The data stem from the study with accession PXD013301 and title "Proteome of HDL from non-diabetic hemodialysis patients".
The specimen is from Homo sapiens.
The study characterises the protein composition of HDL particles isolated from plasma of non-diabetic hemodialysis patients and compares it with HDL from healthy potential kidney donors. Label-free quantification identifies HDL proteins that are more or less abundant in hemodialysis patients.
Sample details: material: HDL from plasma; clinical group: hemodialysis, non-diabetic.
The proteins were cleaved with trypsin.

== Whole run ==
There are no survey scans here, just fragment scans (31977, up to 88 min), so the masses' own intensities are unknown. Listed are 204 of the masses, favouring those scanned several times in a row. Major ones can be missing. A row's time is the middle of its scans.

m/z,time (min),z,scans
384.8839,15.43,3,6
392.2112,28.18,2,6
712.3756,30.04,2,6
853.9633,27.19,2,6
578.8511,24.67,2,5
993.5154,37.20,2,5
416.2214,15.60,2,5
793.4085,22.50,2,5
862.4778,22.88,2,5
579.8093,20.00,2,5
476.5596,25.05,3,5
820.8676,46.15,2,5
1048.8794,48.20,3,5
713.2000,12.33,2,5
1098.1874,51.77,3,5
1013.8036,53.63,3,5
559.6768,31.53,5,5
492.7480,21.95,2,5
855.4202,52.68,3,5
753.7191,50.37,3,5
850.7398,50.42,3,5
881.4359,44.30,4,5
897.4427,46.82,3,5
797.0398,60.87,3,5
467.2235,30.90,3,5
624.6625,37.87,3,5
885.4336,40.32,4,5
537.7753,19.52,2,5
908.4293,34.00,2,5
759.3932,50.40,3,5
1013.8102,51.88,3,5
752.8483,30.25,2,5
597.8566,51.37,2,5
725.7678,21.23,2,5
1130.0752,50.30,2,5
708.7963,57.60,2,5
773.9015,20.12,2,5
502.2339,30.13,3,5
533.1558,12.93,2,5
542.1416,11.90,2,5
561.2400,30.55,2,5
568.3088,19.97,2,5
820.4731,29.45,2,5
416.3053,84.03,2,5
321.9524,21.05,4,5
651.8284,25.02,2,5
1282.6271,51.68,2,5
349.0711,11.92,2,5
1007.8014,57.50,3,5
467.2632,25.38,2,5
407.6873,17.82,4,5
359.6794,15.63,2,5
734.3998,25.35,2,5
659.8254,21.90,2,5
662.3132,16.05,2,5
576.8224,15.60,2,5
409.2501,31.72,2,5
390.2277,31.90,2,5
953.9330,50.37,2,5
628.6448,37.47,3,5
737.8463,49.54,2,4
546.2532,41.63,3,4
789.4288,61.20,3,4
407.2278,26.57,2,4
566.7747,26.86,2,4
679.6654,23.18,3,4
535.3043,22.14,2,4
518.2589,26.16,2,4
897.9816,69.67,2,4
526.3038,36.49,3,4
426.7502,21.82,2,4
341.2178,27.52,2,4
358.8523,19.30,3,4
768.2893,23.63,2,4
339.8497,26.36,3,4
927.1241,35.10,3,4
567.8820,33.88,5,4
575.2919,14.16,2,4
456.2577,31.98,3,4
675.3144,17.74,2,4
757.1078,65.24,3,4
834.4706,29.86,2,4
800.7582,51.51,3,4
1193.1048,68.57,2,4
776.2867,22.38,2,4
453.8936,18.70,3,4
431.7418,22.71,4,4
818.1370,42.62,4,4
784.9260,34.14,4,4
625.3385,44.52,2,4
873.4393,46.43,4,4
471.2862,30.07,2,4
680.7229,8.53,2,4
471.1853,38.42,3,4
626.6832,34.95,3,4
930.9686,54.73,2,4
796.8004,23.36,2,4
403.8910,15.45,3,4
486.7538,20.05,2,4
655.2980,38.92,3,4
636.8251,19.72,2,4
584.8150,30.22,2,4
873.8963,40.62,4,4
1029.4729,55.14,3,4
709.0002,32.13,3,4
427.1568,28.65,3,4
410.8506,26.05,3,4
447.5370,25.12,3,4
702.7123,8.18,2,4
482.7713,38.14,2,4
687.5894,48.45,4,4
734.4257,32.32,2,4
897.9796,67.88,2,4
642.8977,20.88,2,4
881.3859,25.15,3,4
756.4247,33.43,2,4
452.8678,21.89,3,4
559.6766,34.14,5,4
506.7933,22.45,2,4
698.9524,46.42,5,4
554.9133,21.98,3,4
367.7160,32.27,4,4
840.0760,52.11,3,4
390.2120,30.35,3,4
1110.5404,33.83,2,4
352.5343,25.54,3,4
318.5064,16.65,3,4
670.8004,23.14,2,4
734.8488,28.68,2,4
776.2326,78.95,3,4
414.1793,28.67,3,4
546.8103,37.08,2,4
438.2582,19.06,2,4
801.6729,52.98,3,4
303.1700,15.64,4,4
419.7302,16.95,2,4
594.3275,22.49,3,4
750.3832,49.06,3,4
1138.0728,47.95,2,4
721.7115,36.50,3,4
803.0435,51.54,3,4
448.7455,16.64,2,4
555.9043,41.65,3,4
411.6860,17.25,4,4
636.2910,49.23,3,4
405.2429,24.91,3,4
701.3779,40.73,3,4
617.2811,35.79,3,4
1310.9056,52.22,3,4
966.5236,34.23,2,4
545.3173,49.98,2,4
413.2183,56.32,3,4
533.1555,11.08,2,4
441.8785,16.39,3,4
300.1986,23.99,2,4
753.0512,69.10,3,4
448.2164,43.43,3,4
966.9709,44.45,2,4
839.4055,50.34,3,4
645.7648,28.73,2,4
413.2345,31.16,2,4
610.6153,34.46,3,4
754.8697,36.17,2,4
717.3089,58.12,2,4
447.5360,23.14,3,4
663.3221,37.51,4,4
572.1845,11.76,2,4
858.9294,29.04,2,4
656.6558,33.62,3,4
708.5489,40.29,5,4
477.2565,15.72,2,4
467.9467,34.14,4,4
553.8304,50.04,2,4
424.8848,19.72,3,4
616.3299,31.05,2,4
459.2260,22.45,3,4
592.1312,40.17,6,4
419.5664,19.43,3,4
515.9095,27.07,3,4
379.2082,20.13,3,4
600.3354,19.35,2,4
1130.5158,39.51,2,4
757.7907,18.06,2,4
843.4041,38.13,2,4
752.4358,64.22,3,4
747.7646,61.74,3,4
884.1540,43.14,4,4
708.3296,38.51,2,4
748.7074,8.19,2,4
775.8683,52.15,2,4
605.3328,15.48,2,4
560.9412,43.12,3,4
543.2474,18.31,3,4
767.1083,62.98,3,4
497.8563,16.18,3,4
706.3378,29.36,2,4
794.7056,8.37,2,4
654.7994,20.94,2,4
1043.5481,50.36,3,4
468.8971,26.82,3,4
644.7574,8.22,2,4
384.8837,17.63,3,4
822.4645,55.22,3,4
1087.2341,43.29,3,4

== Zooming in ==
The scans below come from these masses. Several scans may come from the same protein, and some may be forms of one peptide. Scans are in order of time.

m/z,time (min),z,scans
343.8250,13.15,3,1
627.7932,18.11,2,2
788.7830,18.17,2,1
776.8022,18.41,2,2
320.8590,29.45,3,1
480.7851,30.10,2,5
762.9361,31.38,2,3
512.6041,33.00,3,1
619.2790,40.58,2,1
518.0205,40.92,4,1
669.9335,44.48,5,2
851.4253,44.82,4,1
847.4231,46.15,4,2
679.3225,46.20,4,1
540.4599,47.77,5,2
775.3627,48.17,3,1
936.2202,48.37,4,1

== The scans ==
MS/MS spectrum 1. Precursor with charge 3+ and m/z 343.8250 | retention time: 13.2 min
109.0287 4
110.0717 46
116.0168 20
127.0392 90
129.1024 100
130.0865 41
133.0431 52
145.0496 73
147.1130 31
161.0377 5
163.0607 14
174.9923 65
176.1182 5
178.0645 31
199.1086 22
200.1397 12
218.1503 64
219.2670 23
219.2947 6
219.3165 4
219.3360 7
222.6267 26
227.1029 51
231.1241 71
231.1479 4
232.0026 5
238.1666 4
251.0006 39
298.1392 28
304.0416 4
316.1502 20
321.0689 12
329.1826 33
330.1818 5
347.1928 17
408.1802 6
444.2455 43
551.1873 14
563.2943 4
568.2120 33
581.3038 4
Suggested sequence: C(cam)C(cam)KHPEAK
Match confidence: 99%
Interpreted peaks: 129.1024 = y1-H2O, 218.1503 = y2, 133.0431 = a1, 110.0717 = Imm-H, 444.2455 = y4, 130.0865 = y1-NH3, 568.2120 = b4-H2O, 329.1826 = y3-H2O, 147.1130 = y1, 298.1392 = internal PEA, 222.6267 = y4^2, 347.1928 = y3, 200.1397 = y2-H2O, 321.0689 = b2, 563.2943 = y5-H2O, 581.3038 = y5

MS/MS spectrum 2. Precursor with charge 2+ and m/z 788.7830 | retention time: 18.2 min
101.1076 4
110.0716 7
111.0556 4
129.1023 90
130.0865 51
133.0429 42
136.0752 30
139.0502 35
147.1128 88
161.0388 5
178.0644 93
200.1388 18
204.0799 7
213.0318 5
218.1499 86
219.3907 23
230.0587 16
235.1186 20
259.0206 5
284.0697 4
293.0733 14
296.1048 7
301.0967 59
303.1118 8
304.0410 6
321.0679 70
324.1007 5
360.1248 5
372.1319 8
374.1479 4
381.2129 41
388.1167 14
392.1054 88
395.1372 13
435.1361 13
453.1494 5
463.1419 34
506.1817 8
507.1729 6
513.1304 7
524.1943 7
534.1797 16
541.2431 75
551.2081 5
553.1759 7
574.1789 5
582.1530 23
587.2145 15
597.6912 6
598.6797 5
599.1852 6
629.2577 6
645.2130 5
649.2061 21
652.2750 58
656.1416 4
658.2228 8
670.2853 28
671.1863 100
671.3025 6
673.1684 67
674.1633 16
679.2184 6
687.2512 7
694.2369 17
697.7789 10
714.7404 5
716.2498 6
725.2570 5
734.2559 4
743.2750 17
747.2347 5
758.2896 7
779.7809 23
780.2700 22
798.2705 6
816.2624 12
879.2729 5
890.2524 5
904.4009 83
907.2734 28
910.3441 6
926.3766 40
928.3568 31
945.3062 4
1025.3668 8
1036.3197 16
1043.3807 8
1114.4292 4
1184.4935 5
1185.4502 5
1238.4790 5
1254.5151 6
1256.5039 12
Suggested sequence: C(cam)C(cam)AAADPHEC(cam)YAK + an aluminium ion in place of three protons (+23.958 Da) (site open)
Match confidence: 90%
Interpreted peaks: 129.1023 = y1-H2O, 392.1054 = b3, 147.1128 = y1, 218.1499 = y2, 904.4009 = y7, 541.2431 = y4, 321.0679 = b2, 673.1684 = b6, 652.2750 = y5-H2O, 130.0865 = y1-NH3, 133.0429 = a1, 381.2129 = y3, 463.1419 = b4, 136.0752 = Imm-Y, 907.2734 = b8, 670.2853 = y5, 779.7809 = prec-H2O^2, 780.2700 = prec-NH3^2, 235.1186 = internal PH, 200.1388 = y2-H2O, 534.1797 = b5, 1036.3197 = b9, 293.0733 = a2, 395.1372 = internal C(cam)YA, 1256.5039 = y11, 303.1118 = internal C(cam)AA, 506.1817 = a5, 1043.3807 = y8, 1025.3668 = y8-H2O, 296.1048 = internal C(cam)Y-CO, 524.1943 = internal PHEC(cam), 687.2512 = internal PHEC(cam)Y, 110.0716 = Imm-H, 758.2896 = internal PHEC(cam)YA, 599.1852 = b10^2 M+1, 1185.4502 = y10, 324.1007 = internal C(cam)Y, 598.6797 = b10^2, 1238.4790 = y11-H2O, 1114.4292 = y9, 374.1479 = internal C(cam)AAA, 101.1076 = Imm-K

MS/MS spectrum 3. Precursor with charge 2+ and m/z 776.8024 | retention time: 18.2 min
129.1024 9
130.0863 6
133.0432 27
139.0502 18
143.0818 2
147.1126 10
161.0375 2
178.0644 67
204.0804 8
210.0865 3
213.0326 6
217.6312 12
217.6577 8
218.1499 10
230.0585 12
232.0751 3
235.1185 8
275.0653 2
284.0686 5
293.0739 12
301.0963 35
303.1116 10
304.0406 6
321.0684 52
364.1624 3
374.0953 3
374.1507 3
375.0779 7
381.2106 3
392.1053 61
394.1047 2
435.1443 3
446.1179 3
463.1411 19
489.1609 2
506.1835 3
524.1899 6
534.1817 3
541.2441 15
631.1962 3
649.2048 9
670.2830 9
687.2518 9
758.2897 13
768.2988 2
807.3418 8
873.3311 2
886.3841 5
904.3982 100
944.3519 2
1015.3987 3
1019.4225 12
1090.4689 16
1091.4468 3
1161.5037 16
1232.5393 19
Relative to scan 2, this peptide measures about 23.96 Da lighter. Shared peaks include scan 2's b4, b5, y1, y2, y3, y4, y5 and y7. Moved by the same mass: scan 2's b6 to 649.2048, y8 to 1019.4225, y9 to 1090.4689, y10 to 1161.5037, y11 to 1232.5393.
Suggested sequence: C(cam)C(cam)AAADPHEC(cam)YAK
Match confidence: 99%
Interpreted peaks: 904.3982 = y7, 392.1053 = b3, 321.0684 = b2, 133.0432 = a1, 1232.5393 = y11, 463.1411 = b4, 1161.5037 = y10, 1090.4689 = y9, 541.2441 = y4, 758.2897 = internal PHEC(cam)YA, 1019.4225 = y8, 293.0739 = a2, 147.1126 = y1, 218.1499 = y2, 303.1116 = internal C(cam)AA, 670.2830 = y5, 687.2518 = internal PHEC(cam)Y, 649.2048 = b6, 129.1024 = y1-H2O, 807.3418 = y6, 235.1185 = internal PH, 204.0804 = internal C(cam)A-CO, 524.1899 = internal PHEC(cam), 130.0863 = y1-NH3, 886.3841 = y7-H2O, 631.1962 = b6-H2O, 374.1507 = internal C(cam)AAA, 381.2106 = y3, 435.1443 = a4, 232.0751 = internal C(cam)A, 374.0953 = b3-H2O, 534.1817 = b5, 364.1624 = internal PHE, 506.1835 = a5, 143.0818 = internal AA, 768.2988 = prec-NH3^2

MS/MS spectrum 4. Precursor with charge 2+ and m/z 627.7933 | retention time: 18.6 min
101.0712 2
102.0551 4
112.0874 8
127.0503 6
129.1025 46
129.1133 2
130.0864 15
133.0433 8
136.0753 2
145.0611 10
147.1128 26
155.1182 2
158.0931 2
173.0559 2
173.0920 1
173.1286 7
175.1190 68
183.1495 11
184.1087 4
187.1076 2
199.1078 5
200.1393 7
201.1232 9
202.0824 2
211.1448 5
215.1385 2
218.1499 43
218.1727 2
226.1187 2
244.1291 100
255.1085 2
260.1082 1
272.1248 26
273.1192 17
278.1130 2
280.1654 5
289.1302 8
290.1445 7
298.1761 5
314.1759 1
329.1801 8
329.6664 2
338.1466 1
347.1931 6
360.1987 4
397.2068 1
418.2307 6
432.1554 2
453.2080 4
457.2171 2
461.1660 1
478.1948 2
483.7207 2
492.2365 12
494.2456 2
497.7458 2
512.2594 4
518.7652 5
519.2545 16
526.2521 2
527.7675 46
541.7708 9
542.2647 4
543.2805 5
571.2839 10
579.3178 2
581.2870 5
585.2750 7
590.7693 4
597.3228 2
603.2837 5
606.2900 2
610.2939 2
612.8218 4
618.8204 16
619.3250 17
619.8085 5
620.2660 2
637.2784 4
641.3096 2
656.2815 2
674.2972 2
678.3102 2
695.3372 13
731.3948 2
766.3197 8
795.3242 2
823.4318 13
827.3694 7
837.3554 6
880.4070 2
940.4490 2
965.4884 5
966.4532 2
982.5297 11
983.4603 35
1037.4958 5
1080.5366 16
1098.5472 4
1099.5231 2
Suggested sequence: (cam)-DVC(cam)KNYAEAK
Match confidence: 80%
Runners-up: D(cam)VC(cam)KNYAEAK (5%)
Interpreted peaks (top candidate): 244.1291 = a2, 129.1025 = y1-H2O, 218.1499 = y2, 983.4603 = y8, 272.1248 = b2, 147.1128 = y1, 130.0864 = y1-NH3, 695.3372 = y6, 823.4318 = y7, 492.2365 = y8^2, 145.0611 = a1, 201.1232 = y2-NH3, 541.7708 = y9^2, 133.0433 = Imm-C(cam), 329.1801 = y3-H2O, 200.1393 = y2-H2O, 418.2307 = y4, 837.3554 = b6, 347.1931 = y3, 581.2870 = y5, 102.0551 = Imm-E, 432.1554 = b3, 173.0559 = b1, 136.0753 = Imm-Y, 674.2972 = b5, 278.1130 = internal NY, 656.2815 = b5-H2O, 678.3102 = y6-NH3, 478.1948 = internal NYAE, 483.7207 = y8-NH3^2, 260.1082 = internal VC(cam)

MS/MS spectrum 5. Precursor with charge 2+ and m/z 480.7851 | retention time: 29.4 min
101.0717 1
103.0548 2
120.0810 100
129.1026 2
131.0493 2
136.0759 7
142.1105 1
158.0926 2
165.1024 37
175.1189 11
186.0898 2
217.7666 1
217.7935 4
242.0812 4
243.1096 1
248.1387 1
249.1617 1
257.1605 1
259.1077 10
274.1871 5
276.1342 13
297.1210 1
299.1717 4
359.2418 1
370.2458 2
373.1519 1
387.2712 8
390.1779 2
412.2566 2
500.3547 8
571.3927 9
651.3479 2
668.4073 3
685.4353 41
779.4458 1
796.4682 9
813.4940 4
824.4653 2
Suggested sequence: FQNALLVR
Match confidence: 50%
Runners-up: FQNALIVR (50%)
Interpreted peaks (top candidate): 120.0810 = Imm-F, 685.4353 = y6, 276.1342 = b2, 175.1189 = y1, 259.1077 = b2-NH3, 571.3927 = y5, 796.4682 = y7-NH3, 387.2712 = y3, 500.3547 = y4, 274.1871 = y2, 299.1717 = internal NAL, 813.4940 = y7, 668.4073 = y6-NH3, 412.2566 = internal NALL, 370.2458 = y3-NH3, 158.0926 = y1-NH3, 390.1779 = b3, 257.1605 = y2-NH3, 373.1519 = b3-NH3, 243.1096 = internal QN, 101.0717 = Imm-Q, 248.1387 = a2

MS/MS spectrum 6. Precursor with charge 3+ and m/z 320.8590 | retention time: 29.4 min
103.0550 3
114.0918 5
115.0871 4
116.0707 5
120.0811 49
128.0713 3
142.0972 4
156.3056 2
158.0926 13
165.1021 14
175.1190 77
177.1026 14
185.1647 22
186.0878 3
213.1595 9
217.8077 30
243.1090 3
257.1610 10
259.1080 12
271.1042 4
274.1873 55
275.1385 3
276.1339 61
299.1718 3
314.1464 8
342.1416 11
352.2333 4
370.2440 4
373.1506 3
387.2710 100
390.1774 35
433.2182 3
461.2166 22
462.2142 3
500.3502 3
Suggested sequence: FQNALLVR
Match confidence: 50%
Runners-up: FQNALIVR (50%)
Interpreted peaks (top candidate): 387.2710 = y3, 175.1190 = y1, 276.1339 = b2, 274.1873 = y2, 120.0811 = Imm-F, 390.1774 = b3, 461.2166 = b4, 185.1647 = internal LV-CO, 158.0926 = y1-NH3, 259.1080 = b2-NH3, 257.1610 = y2-NH3, 213.1595 = internal LV, 314.1464 = internal QNA, 370.2440 = y3-NH3, 299.1718 = internal NAL, 373.1506 = b3-NH3, 243.1090 = internal QN, 433.2182 = a4, 500.3502 = y4, 186.0878 = internal NA

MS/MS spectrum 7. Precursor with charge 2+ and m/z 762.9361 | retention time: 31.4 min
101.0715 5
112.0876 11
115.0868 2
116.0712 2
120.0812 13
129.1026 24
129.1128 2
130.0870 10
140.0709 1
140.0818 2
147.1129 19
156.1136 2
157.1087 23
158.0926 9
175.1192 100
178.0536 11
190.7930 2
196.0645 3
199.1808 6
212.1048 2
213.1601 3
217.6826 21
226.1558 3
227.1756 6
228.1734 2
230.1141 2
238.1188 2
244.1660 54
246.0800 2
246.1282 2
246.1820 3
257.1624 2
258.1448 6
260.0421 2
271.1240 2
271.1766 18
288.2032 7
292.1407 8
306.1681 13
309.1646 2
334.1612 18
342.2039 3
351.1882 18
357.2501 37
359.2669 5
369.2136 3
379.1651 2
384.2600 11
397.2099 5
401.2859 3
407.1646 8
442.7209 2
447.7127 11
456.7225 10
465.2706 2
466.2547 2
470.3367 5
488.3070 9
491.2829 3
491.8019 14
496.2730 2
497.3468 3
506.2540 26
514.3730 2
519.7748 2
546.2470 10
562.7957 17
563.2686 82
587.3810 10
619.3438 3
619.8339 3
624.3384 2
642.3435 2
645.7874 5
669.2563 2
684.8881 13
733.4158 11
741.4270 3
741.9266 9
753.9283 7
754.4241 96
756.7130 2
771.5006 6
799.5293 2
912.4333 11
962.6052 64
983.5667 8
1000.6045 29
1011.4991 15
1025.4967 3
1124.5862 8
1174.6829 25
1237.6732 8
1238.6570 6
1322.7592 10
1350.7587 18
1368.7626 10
Suggested sequence: RH(cam)PDYSVVLLLR
Match confidence: 90%
Interpreted peaks: 175.1192 = y1, 754.4241 = prec-NH3^2, 563.2686 = b4, 962.6052 = y8, 506.2540 = b8^2, 1174.6829 = y10, 157.1087 = y1-H2O, 1350.7587 = b11, 351.1882 = b2, 271.1766 = y2-NH3, 334.1612 = b2-NH3, 562.7957 = b9^2, 1011.4991 = b8, 684.8881 = y11^2, 447.7127 = b7-H2O^2, 384.2600 = y3-NH3, 912.4333 = b7, 112.0876 = Imm-R-NH3, 1322.7592 = a11, 546.2470 = b4-NH3, 456.7225 = b7^2, 1368.7626 = y11, 158.0926 = y1-NH3, 1124.5862 = b9, 407.1646 = internal H(cam)PD, 292.1407 = internal H(cam)P, 1237.6732 = b10, 753.9283 = prec-H2O^2, 288.2032 = y2, 199.1808 = internal LL-CO, 227.1756 = internal LL, 497.3468 = y4-NH3, 619.3438 = b10^2, 401.2859 = y3, 213.1601 = internal VL, 129.1128 = a1, 514.3730 = y4

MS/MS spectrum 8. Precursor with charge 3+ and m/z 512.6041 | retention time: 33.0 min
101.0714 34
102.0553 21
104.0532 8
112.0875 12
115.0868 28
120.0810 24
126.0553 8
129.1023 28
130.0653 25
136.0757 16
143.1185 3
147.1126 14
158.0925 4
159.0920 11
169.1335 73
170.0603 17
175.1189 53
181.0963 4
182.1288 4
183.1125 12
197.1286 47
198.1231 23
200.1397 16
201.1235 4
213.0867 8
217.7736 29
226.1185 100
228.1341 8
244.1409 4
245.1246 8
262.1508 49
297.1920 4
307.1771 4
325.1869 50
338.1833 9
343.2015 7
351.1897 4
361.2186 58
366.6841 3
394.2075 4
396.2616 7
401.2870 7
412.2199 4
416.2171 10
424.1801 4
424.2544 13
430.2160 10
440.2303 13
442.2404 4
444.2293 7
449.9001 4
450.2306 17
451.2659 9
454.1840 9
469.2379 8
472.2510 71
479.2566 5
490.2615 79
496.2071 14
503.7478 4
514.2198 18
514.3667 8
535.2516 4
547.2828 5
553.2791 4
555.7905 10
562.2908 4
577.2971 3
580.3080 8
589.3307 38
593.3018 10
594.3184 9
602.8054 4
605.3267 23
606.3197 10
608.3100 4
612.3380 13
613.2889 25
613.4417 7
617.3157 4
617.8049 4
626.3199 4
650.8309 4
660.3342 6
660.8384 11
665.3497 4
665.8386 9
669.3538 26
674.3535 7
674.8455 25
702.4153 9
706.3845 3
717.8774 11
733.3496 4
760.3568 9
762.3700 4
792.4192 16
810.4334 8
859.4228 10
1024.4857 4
Suggested sequence: VPQVSTPTLVEVSR and an aluminium ion in place of three protons (+23.958 Da), position not fixed by the fragments
Match confidence: 90%
Interpreted peaks: 169.1335 = a2, 361.2186 = y3, 175.1189 = y1, 325.1869 = b3, 262.1508 = y2, 197.1286 = b2, 101.0714 = Imm-Q, 613.2889 = y5, 514.2198 = y4, 792.4192 = b8-H2O, 496.2071 = y4-H2O, 612.3380 = b6, 424.2544 = b4, 112.0875 = Imm-R-NH3, 606.3197 = y11^2, 416.2171 = internal QVST, 594.3184 = b6-H2O, 245.1246 = y2-NH3, 810.4334 = b8, 396.2616 = a4, 412.2199 = internal PQVS, 158.0925 = y1-NH3, 297.1920 = a3, 244.1409 = y2-H2O, 307.1771 = b3-H2O

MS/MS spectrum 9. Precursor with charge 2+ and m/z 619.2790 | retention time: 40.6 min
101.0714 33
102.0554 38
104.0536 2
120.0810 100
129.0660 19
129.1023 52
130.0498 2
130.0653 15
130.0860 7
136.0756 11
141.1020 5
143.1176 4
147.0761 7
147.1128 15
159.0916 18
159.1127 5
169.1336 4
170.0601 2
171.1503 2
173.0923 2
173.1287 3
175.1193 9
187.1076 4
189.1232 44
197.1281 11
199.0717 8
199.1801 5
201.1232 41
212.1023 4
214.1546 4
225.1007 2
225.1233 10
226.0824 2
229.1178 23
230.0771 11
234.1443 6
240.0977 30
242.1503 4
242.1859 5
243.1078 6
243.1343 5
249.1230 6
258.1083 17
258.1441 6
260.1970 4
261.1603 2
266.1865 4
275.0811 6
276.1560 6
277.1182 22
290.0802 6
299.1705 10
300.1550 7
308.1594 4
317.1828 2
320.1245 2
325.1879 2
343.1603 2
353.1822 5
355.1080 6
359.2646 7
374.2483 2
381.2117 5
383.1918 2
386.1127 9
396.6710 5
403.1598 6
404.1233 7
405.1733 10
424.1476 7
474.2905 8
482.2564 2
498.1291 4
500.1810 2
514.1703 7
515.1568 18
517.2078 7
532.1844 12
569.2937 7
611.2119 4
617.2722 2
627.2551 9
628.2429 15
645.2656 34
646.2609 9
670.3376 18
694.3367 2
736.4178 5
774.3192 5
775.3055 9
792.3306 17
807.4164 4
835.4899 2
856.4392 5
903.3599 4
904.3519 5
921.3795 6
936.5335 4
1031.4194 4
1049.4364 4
Suggested sequence: QNC(cam)ELFEQLG
Match confidence: 99%
Interpreted peaks: 120.0810 = Imm-F, 189.1232 = y2, 102.0554 = Imm-E, 645.2656 = b5, 101.0714 = a1, 515.1568 = b4-NH3, 792.3306 = b6, 628.2429 = b5-NH3, 532.1844 = b4, 299.1705 = y3-H2O, 627.2551 = b5-H2O, 775.3055 = b6-NH3, 386.1127 = b3-NH3, 300.1550 = y3-NH3, 517.2078 = internal NC(cam)EL, 404.1233 = internal NC(cam)E, 514.1703 = b4-H2O, 243.1078 = b2, 921.3795 = b7, 774.3192 = b6-H2O, 904.3519 = b7-NH3, 903.3599 = b7-H2O, 1031.4194 = b8-H2O, 1049.4364 = b8, 317.1828 = y3, 617.2722 = a5, 225.1007 = b2-H2O, 226.0824 = b2-NH3

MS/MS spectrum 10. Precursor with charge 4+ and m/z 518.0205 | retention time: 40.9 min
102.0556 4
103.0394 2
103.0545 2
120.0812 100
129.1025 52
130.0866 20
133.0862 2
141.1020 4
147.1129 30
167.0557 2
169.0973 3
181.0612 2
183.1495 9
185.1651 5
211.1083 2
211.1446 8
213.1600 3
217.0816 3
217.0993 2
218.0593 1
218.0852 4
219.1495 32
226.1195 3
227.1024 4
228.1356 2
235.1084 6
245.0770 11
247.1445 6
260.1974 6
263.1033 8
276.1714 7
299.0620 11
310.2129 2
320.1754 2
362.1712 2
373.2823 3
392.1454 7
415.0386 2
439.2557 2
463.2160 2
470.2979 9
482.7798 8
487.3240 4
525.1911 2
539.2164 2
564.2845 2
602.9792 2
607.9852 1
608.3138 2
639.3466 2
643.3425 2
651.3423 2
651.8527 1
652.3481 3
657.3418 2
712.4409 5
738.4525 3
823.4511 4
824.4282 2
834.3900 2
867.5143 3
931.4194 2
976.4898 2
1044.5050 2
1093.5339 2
Suggested sequence: VFDEFKPLVEEPQNLIK, carrying an aluminium ion in place of three protons (+23.958 Da) at an undetermined site
Match confidence: 90%
Interpreted peaks: 120.0812 = Imm-F, 129.1025 = y1-H2O, 219.1495 = a2, 147.1129 = y1, 130.0866 = y1-NH3, 245.0770 = internal DE, 183.1495 = internal PL-CO, 470.2979 = y4-NH3, 211.1446 = internal PL, 263.1033 = internal FD, 392.1454 = internal FDE, 276.1714 = internal FK, 260.1974 = y2, 247.1445 = b2, 235.1084 = internal FD-CO, 185.1651 = internal LV-CO, 712.4409 = y6, 102.0556 = Imm-E, 227.1024 = internal EP, 487.3240 = y4, 217.0816 = internal DE-CO, 213.1600 = internal LV, 652.3481 = y11^2, 373.2823 = y3, 226.1195 = internal PQ, 539.2164 = internal FDEF, 463.2160 = internal PLVE(al), 310.2129 = internal PLV, 643.3425 = y11-H2O^2, 362.1712 = b3, 657.3418 = y16^3, 608.3138 = y15^3, 976.4898 = y16-H2O^2, 228.1356 = internal NL

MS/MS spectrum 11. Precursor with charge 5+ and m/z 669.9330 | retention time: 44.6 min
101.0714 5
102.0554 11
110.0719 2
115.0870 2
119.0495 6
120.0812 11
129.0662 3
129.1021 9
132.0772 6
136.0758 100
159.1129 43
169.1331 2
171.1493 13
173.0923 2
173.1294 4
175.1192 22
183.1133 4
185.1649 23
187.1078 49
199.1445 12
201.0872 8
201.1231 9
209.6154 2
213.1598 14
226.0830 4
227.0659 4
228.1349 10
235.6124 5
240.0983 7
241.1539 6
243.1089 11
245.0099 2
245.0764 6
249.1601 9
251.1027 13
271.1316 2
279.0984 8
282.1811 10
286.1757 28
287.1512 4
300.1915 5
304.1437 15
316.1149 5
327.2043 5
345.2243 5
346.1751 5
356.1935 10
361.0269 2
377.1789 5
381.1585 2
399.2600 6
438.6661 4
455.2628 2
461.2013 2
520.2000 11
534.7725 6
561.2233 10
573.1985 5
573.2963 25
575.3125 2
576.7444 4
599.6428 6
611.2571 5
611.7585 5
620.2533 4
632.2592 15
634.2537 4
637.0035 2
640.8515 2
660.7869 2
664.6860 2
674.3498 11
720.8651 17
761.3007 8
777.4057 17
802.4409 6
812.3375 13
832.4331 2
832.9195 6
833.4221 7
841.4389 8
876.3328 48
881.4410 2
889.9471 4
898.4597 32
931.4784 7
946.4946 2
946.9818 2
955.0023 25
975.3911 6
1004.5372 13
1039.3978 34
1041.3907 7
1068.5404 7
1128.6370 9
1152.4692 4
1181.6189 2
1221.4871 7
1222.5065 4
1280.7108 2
Suggested sequence: RM(ox)PC(cam)AEDYLSVVLNQLC(cam)VLHEKTPVSDR
Match confidence: 99%
Interpreted peaks: 136.0758 = Imm-Y, 187.1078 = internal SV, 876.3328 = b7, 159.1129 = internal SV-CO, 1039.3978 = b8, 898.4597 = y15^2, 286.1757 = internal SVV, 573.2963 = y5, 955.0023 = y16^2, 185.1649 = internal VL-CO, 175.1192 = y1, 777.4057 = y13^2, 720.8651 = y12^2, 632.2592 = b5, 304.1437 = b2, 213.1598 = internal VL, 1004.5372 = y17^2, 812.3375 = b7-CH4SO, 251.1027 = internal DY-CO, 171.1493 = internal VV-CO, 199.1445 = internal VV, 674.3498 = y6, 102.0554 = Imm-E, 243.1089 = internal NQ, 520.2000 = b8^2, 282.1811 = internal LSV-H2O, 228.1349 = internal LN, 561.2233 = b4, 356.1935 = internal LNQ, 201.1231 = internal LS, 761.3007 = b6, 201.0872 = internal AE, 279.0984 = internal DY, 841.4389 = y14^2, 1068.5404 = y9, 931.4784 = y8, 1221.4871 = b10-H2O, 833.4221 = y14-NH3^2 M+1, 399.2600 = internal LSVV, 975.3911 = b8-CH4SO, 534.7725 = y9^2, 802.4409 = y7, 245.0764 = internal ED, 832.9195 = y14-NH3^2, 101.0714 = Imm-Q, 377.1789 = y3, 573.1985 = internal PC(cam)AED, 300.1915 = internal LSV, 316.1149 = internal AED, 327.2043 = internal VLN, 611.7585 = b10-NH3^2, 611.2571 = b10-H2O^2, 183.1133 = internal LS-H2O, 576.7444 = b9^2, 889.9471 = y15-NH3^2, 1222.5065 = b10-NH3, 173.1294 = internal LS-CO, 287.1512 = y5^2, 1152.4692 = b9, 227.0659 = internal ED-H2O, 438.6661 = b7^2, 620.2533 = b10^2, 1181.6189 = y10, 455.2628 = internal VLNQ, 637.0035 = y16^3, 173.0923 = internal AE-CO, 381.1585 = b6^2, 946.4946 = y16-NH3^2, 640.8515 = y11^2, 660.7869 = b11-H2O^2, 832.4331 = y14-H2O^2, 1280.7108 = y11, 110.0719 = Imm-H

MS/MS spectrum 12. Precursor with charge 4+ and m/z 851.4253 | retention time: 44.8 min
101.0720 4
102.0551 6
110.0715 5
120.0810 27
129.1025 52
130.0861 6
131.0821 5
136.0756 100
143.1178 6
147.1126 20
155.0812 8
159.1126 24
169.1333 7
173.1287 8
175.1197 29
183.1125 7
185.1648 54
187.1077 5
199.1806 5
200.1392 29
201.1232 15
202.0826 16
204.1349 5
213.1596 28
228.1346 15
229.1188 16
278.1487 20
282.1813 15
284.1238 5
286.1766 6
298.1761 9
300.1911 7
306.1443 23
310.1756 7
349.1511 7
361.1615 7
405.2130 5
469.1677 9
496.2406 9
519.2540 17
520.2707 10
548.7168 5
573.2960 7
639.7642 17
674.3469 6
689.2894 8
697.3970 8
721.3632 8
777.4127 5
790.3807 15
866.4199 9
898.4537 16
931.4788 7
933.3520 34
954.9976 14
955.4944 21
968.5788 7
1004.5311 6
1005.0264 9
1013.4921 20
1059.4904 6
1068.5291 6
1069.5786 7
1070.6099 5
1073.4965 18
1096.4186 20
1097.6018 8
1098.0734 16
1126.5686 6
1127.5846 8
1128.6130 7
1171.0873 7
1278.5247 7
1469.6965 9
Against scan 11, this peptide measures about 57.04 Da heavier. Shared peaks include that scan's y5, y6, y8, y9, y13^2, y15^2, y16^2 and y17^2. Moved by the same mass, divided by the ion's charge: that scan's b5 to 689.2894, b8 to 1096.4186, b8^2 to 548.7168.
Suggested sequence: (cam)-RM(ox)PC(cam)AEDYLSVVLNQLC(cam)VLHEKTPVSDR
Match confidence: 75%
Interpreted peaks: 136.0756 = Imm-Y, 933.3520 = b7, 175.1197 = y1, 955.4944 = y16^2 M+1, 1096.4186 = b8, 278.1487 = y5-H2O^2, 639.7642 = b10-H2O^2, 898.4537 = y15^2, 282.1813 = internal LSV-H2O, 954.9976 = y16^2, 1005.0264 = y17^2 M+1, 298.1761 = internal TPV, 1097.6018 = y19^2, 689.2894 = b5, 573.2960 = y5, 1278.5247 = b10-H2O, 300.1911 = internal LSV, 931.4788 = y8, 361.1615 = b2, 102.0551 = Imm-E, 674.3469 = y6, 286.1766 = internal SVV, 1068.5291 = y9, 1004.5311 = y17^2, 110.0715 = Imm-H, 777.4127 = y13^2, 548.7168 = b8^2, 101.0720 = Imm-Q

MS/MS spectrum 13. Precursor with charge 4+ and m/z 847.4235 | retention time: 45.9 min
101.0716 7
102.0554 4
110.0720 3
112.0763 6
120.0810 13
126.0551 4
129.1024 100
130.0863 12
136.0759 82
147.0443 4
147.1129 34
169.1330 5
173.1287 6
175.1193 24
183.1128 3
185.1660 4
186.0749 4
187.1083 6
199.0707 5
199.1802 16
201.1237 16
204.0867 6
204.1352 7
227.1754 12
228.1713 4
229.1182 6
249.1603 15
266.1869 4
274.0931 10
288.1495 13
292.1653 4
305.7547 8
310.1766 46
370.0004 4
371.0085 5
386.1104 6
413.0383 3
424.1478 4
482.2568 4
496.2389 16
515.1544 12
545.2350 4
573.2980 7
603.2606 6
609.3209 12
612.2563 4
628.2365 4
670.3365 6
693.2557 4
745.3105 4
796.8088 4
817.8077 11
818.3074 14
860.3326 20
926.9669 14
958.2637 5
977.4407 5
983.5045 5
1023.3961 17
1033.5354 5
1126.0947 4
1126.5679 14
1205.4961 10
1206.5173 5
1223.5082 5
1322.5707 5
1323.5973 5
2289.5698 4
Suggested sequence: RMPC(cam)AEDYLSVVLNQLC(cam)VLH(cam)EKTPVSDR
Match confidence: 20%
Runners-up: RMPC(cam)AEDYLSVVLNQLC(cam)VLHEK(cam)TPVSDR (10%); RMPC(cam)AEDYLSVVLNQLC(cam)VLHE(cam)KTPVSDR (10%)
Interpreted peaks (top candidate): 136.0759 = Imm-Y, 175.1193 = y1, 860.3326 = b7, 1023.3961 = b8, 926.9669 = y15^2, 288.1495 = b2, 1205.4961 = b10-H2O, 573.2980 = y5, 101.0716 = Imm-Q, 603.2606 = b10-H2O^2, 1223.5082 = b10, 1322.5707 = b11, 983.5045 = y16^2, 745.3105 = b6, 1126.0947 = y19^2, 102.0554 = Imm-E, 612.2563 = b10^2, 545.2350 = b4, 110.0720 = Imm-H

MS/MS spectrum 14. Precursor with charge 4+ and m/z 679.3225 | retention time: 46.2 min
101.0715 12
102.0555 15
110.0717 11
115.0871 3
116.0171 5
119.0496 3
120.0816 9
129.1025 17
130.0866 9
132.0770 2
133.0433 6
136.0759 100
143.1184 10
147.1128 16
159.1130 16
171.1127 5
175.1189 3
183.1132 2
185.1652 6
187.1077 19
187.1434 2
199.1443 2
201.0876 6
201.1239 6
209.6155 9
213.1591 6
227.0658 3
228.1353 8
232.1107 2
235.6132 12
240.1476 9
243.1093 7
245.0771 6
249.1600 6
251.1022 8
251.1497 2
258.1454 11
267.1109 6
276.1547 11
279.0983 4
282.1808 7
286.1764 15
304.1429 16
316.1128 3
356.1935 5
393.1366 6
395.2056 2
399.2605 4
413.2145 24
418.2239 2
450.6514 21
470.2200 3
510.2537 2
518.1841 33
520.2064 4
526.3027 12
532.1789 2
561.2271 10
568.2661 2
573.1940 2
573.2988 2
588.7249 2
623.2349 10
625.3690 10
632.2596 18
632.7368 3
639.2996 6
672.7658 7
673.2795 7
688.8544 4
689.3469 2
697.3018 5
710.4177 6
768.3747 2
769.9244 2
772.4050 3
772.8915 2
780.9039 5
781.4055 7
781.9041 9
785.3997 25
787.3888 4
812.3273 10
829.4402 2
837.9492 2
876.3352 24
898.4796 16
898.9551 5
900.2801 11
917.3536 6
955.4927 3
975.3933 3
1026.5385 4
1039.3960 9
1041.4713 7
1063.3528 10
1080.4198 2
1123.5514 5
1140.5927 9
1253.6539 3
Compared with scan 11, this peptide measures about 631.37 Da lighter. The peaks in common include that scan's b2, b4 and b5.
Suggested sequence: RM(ox)PC(cam)AEDYLSVVLNQLC(cam)VLHEK plus an aluminium ion in place of three protons (+23.958 Da), site not determined
Match confidence: 90%
Interpreted peaks: 136.0759 = Imm-Y, 785.3997 = y6, 413.2145 = y3, 450.6514 = b7^2, 187.1077 = internal SV, 632.2596 = b5, 129.1025 = y1-H2O, 898.4796 = y7, 147.1128 = y1, 304.1429 = b2, 159.1130 = internal SV-CO, 102.0555 = Imm-E, 286.1764 = internal SVV, 526.3027 = y4, 101.0715 = Imm-Q, 900.2801 = b7, 258.1454 = y2-H2O, 276.1547 = y2, 110.0717 = Imm-H, 623.2349 = b10-H2O^2, 625.3690 = y5, 1063.3528 = b8, 561.2271 = b4, 130.0866 = y1-NH3, 240.1476 = b2-CH4SO, 1140.5927 = y9, 228.1353 = internal LN, 243.1093 = internal NQ, 672.7658 = b11-H2O^2, 201.1239 = internal LS, 213.1591 = internal VL, 185.1652 = internal VL-CO, 201.0876 = internal AE, 133.0433 = Imm-C(cam), 267.1109 = internal HE, 1123.5514 = y9-NH3, 356.1935 = internal LNQ, 399.2605 = internal LSVV, 1026.5385 = y8, 1253.6539 = y10, 395.2056 = y3-H2O, 199.1443 = internal VV, 768.3747 = y6-NH3, 769.9244 = y13^2, 183.1132 = internal LS-H2O, 588.7249 = b9^2, 568.2661 = b5-CH4SO, 251.1497 = internal LH, 532.1789 = b8^2

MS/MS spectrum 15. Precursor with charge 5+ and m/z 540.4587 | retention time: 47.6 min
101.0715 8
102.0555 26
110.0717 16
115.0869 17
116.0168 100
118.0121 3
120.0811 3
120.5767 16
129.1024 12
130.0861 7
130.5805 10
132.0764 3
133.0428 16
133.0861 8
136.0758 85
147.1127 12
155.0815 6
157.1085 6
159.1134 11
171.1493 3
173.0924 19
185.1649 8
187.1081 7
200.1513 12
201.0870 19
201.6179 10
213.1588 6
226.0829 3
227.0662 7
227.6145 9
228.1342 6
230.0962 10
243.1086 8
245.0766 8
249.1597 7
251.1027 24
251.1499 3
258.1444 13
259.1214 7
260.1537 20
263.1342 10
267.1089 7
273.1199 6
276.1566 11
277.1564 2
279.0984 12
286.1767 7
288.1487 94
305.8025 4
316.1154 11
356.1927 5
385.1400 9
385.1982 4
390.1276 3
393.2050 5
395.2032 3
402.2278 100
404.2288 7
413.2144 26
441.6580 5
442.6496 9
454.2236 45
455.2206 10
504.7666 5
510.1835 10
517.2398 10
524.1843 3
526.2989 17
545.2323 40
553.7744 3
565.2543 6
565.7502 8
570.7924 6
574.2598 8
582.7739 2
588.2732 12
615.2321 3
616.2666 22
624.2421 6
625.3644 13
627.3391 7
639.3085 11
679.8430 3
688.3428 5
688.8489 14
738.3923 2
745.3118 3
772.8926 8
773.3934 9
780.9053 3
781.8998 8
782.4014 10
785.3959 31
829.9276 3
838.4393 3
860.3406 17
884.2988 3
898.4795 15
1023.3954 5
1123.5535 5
Suggested sequence: none found

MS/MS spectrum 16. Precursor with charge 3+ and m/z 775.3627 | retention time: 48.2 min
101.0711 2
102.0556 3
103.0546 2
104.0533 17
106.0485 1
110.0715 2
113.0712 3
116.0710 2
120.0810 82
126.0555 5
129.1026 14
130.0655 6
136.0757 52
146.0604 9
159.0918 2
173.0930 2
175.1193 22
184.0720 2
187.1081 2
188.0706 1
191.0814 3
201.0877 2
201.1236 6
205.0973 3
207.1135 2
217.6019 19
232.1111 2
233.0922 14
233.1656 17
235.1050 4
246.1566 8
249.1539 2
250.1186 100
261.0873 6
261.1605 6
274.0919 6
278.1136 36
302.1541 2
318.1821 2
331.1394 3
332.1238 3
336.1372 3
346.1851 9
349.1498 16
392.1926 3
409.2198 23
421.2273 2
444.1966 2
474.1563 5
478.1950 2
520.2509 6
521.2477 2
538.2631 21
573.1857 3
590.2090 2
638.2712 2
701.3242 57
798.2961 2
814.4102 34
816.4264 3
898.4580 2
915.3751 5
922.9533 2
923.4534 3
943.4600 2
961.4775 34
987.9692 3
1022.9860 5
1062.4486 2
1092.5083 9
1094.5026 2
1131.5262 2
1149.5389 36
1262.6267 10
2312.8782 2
Suggested sequence: NYAEAKDVFLGMFLYEYAR plus an aluminium ion in place of three protons (+23.958 Da), site not determined
Match confidence: 90%
Interpreted peaks: 250.1186 = a2, 120.0810 = Imm-F, 701.3242 = y5, 136.0757 = Imm-Y, 1149.5389 = y9, 278.1136 = b2, 814.4102 = y6, 961.4775 = y7, 409.2198 = y3, 175.1193 = y1, 538.2631 = y4, 233.1656 = internal FL-CO, 104.0533 = Imm-M, 349.1498 = b3, 1262.6267 = y10, 1092.5083 = y8, 246.1566 = y2, 261.1605 = internal FL, 520.2509 = y4-H2O, 261.0873 = b2-NH3, 915.3751 = b8, 332.1238 = b3-NH3, 573.1857 = b5, 102.0556 = Imm-E, 392.1926 = y3-NH3, 336.1372 = internal GMF, 331.1394 = b3-H2O, 1062.4486 = b9, 318.1821 = internal FLG, 943.4600 = y7-H2O, 798.2961 = b7-H2O, 302.1541 = internal LGM, 1131.5262 = y9-H2O

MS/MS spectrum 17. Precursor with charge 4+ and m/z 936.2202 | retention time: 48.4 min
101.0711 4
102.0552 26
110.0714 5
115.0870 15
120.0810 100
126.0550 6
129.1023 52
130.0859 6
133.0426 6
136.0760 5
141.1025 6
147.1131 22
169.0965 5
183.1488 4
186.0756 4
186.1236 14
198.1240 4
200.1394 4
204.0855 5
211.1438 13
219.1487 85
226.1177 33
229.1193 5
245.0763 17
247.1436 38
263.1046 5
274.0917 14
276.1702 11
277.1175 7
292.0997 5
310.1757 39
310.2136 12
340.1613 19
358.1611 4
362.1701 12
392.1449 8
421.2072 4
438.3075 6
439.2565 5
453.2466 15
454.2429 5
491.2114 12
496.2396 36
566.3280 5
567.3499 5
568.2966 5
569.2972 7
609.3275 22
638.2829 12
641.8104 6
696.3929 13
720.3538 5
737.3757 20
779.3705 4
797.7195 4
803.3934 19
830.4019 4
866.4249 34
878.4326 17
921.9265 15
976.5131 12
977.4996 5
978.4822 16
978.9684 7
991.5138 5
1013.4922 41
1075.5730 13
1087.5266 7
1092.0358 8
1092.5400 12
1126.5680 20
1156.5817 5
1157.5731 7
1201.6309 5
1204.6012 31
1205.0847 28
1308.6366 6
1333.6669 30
Suggested sequence: VFDEFKPLVEEPQNLIK(cm)QNC(cam)ELFEQLGEYK
Match confidence: 35%
Interpreted peaks: 120.0810 = Imm-F, 219.1487 = a2, 129.1023 = y1-H2O, 1013.4922 = y8, 310.1757 = y2, 247.1436 = b2, 496.2396 = y4, 866.4249 = y7, 226.1177 = internal PQ, 1333.6669 = b11, 1205.0847 = y19^2, 102.0552 = Imm-E, 609.3275 = y5, 147.1131 = y1, 737.3757 = y6, 1126.5680 = y9, 340.1613 = internal PQN, 245.0763 = internal DE, 453.2466 = internal PQNL, 1075.5730 = b9, 211.1438 = internal PL, 362.1701 = b3, 310.2136 = internal PLV, 1092.5400 = y17^2, 976.5131 = b8, 638.2829 = b5, 491.2114 = b4, 276.1702 = internal FK, 392.1449 = internal FDE, 978.9684 = y15^2, 277.1175 = internal EF, 133.0426 = Imm-C(cam), 1308.6366 = b21^2, 130.0859 = y1-NH3, 438.3075 = internal KPLV, 568.2966 = internal PLVEE, 229.1193 = internal VE, 720.3538 = y6-NH3, 1156.5817 = y18^2, 263.1046 = internal FD, 566.3280 = internal PQNLI, 136.0760 = Imm-Y, 439.2565 = internal PLVE, 421.2072 = y3-H2O, 101.0711 = Imm-Q, 198.1240 = internal PQ-CO, 358.1611 = internal VEE, 183.1488 = internal PL-CO

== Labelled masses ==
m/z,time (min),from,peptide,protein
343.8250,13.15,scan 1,C(cam)C(cam)KHPEAK,ALB
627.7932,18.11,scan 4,(cam)-DVC(cam)KNYAEAK (site uncertain),ALB
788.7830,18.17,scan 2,C(cam)C(cam)AAADPHEC(cam)YAK with an aluminium ion in place of three protons (+23.958 Da) (unlocalised),ALB
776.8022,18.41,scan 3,C(cam)C(cam)AAADPHEC(cam)YAK,ALB
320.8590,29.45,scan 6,FQNALLVR (I or L uncertain),ALB
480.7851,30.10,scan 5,FQNALLVR (I or L uncertain),ALB
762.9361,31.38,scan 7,RH(cam)PDYSVVLLLR,ALB
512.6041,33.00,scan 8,"VPQVSTPTLVEVSR and an aluminium ion in place of three protons (+23.958 Da), position not fixed by the fragments",ALB
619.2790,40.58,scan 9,QNC(cam)ELFEQLG,ALB
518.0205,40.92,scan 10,VFDEFKPLVEEPQNLIK with an aluminium ion in place of three protons (+23.958 Da) (unlocalised),ALB
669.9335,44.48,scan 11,RM(ox)PC(cam)AEDYLSVVLNQLC(cam)VLHEKTPVSDR,ALB
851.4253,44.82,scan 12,(cam)-RM(ox)PC(cam)AEDYLSVVLNQLC(cam)VLHEKTPVSDR (uncertain),"ALB, if the peptide is right"
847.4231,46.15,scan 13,RMPC(cam)AEDYLSVVLNQLC(cam)VLH(cam)EKTPVSDR (only a guess),"ALB, if the peptide is right"
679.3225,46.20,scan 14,"RM(ox)PC(cam)AEDYLSVVLNQLC(cam)VLHEK and an aluminium ion in place of three protons (+23.958 Da), position not fixed by the fragments",ALB
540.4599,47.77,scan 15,no label,-
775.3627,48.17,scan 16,"NYAEAKDVFLGMFLYEYAR and an aluminium ion in place of three protons (+23.958 Da), position not fixed by the fragments",ALB
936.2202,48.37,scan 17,VFDEFKPLVEEPQNLIK(cm)QNC(cam)ELFEQLGEYK (only a guess),"ALB, if the peptide is right"

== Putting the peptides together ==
- Scans 1, 2, 3, 4, 5, 6, 7, 8, 9, 10, 11, 14 and 16: 11 peptides of Albumin (ALB, P02768). These scans cover residues 338-372, 384-423, 427-434, 439-452 and 461-496 of its 609 residues. Scans 12, 13 and 17 may belong here too.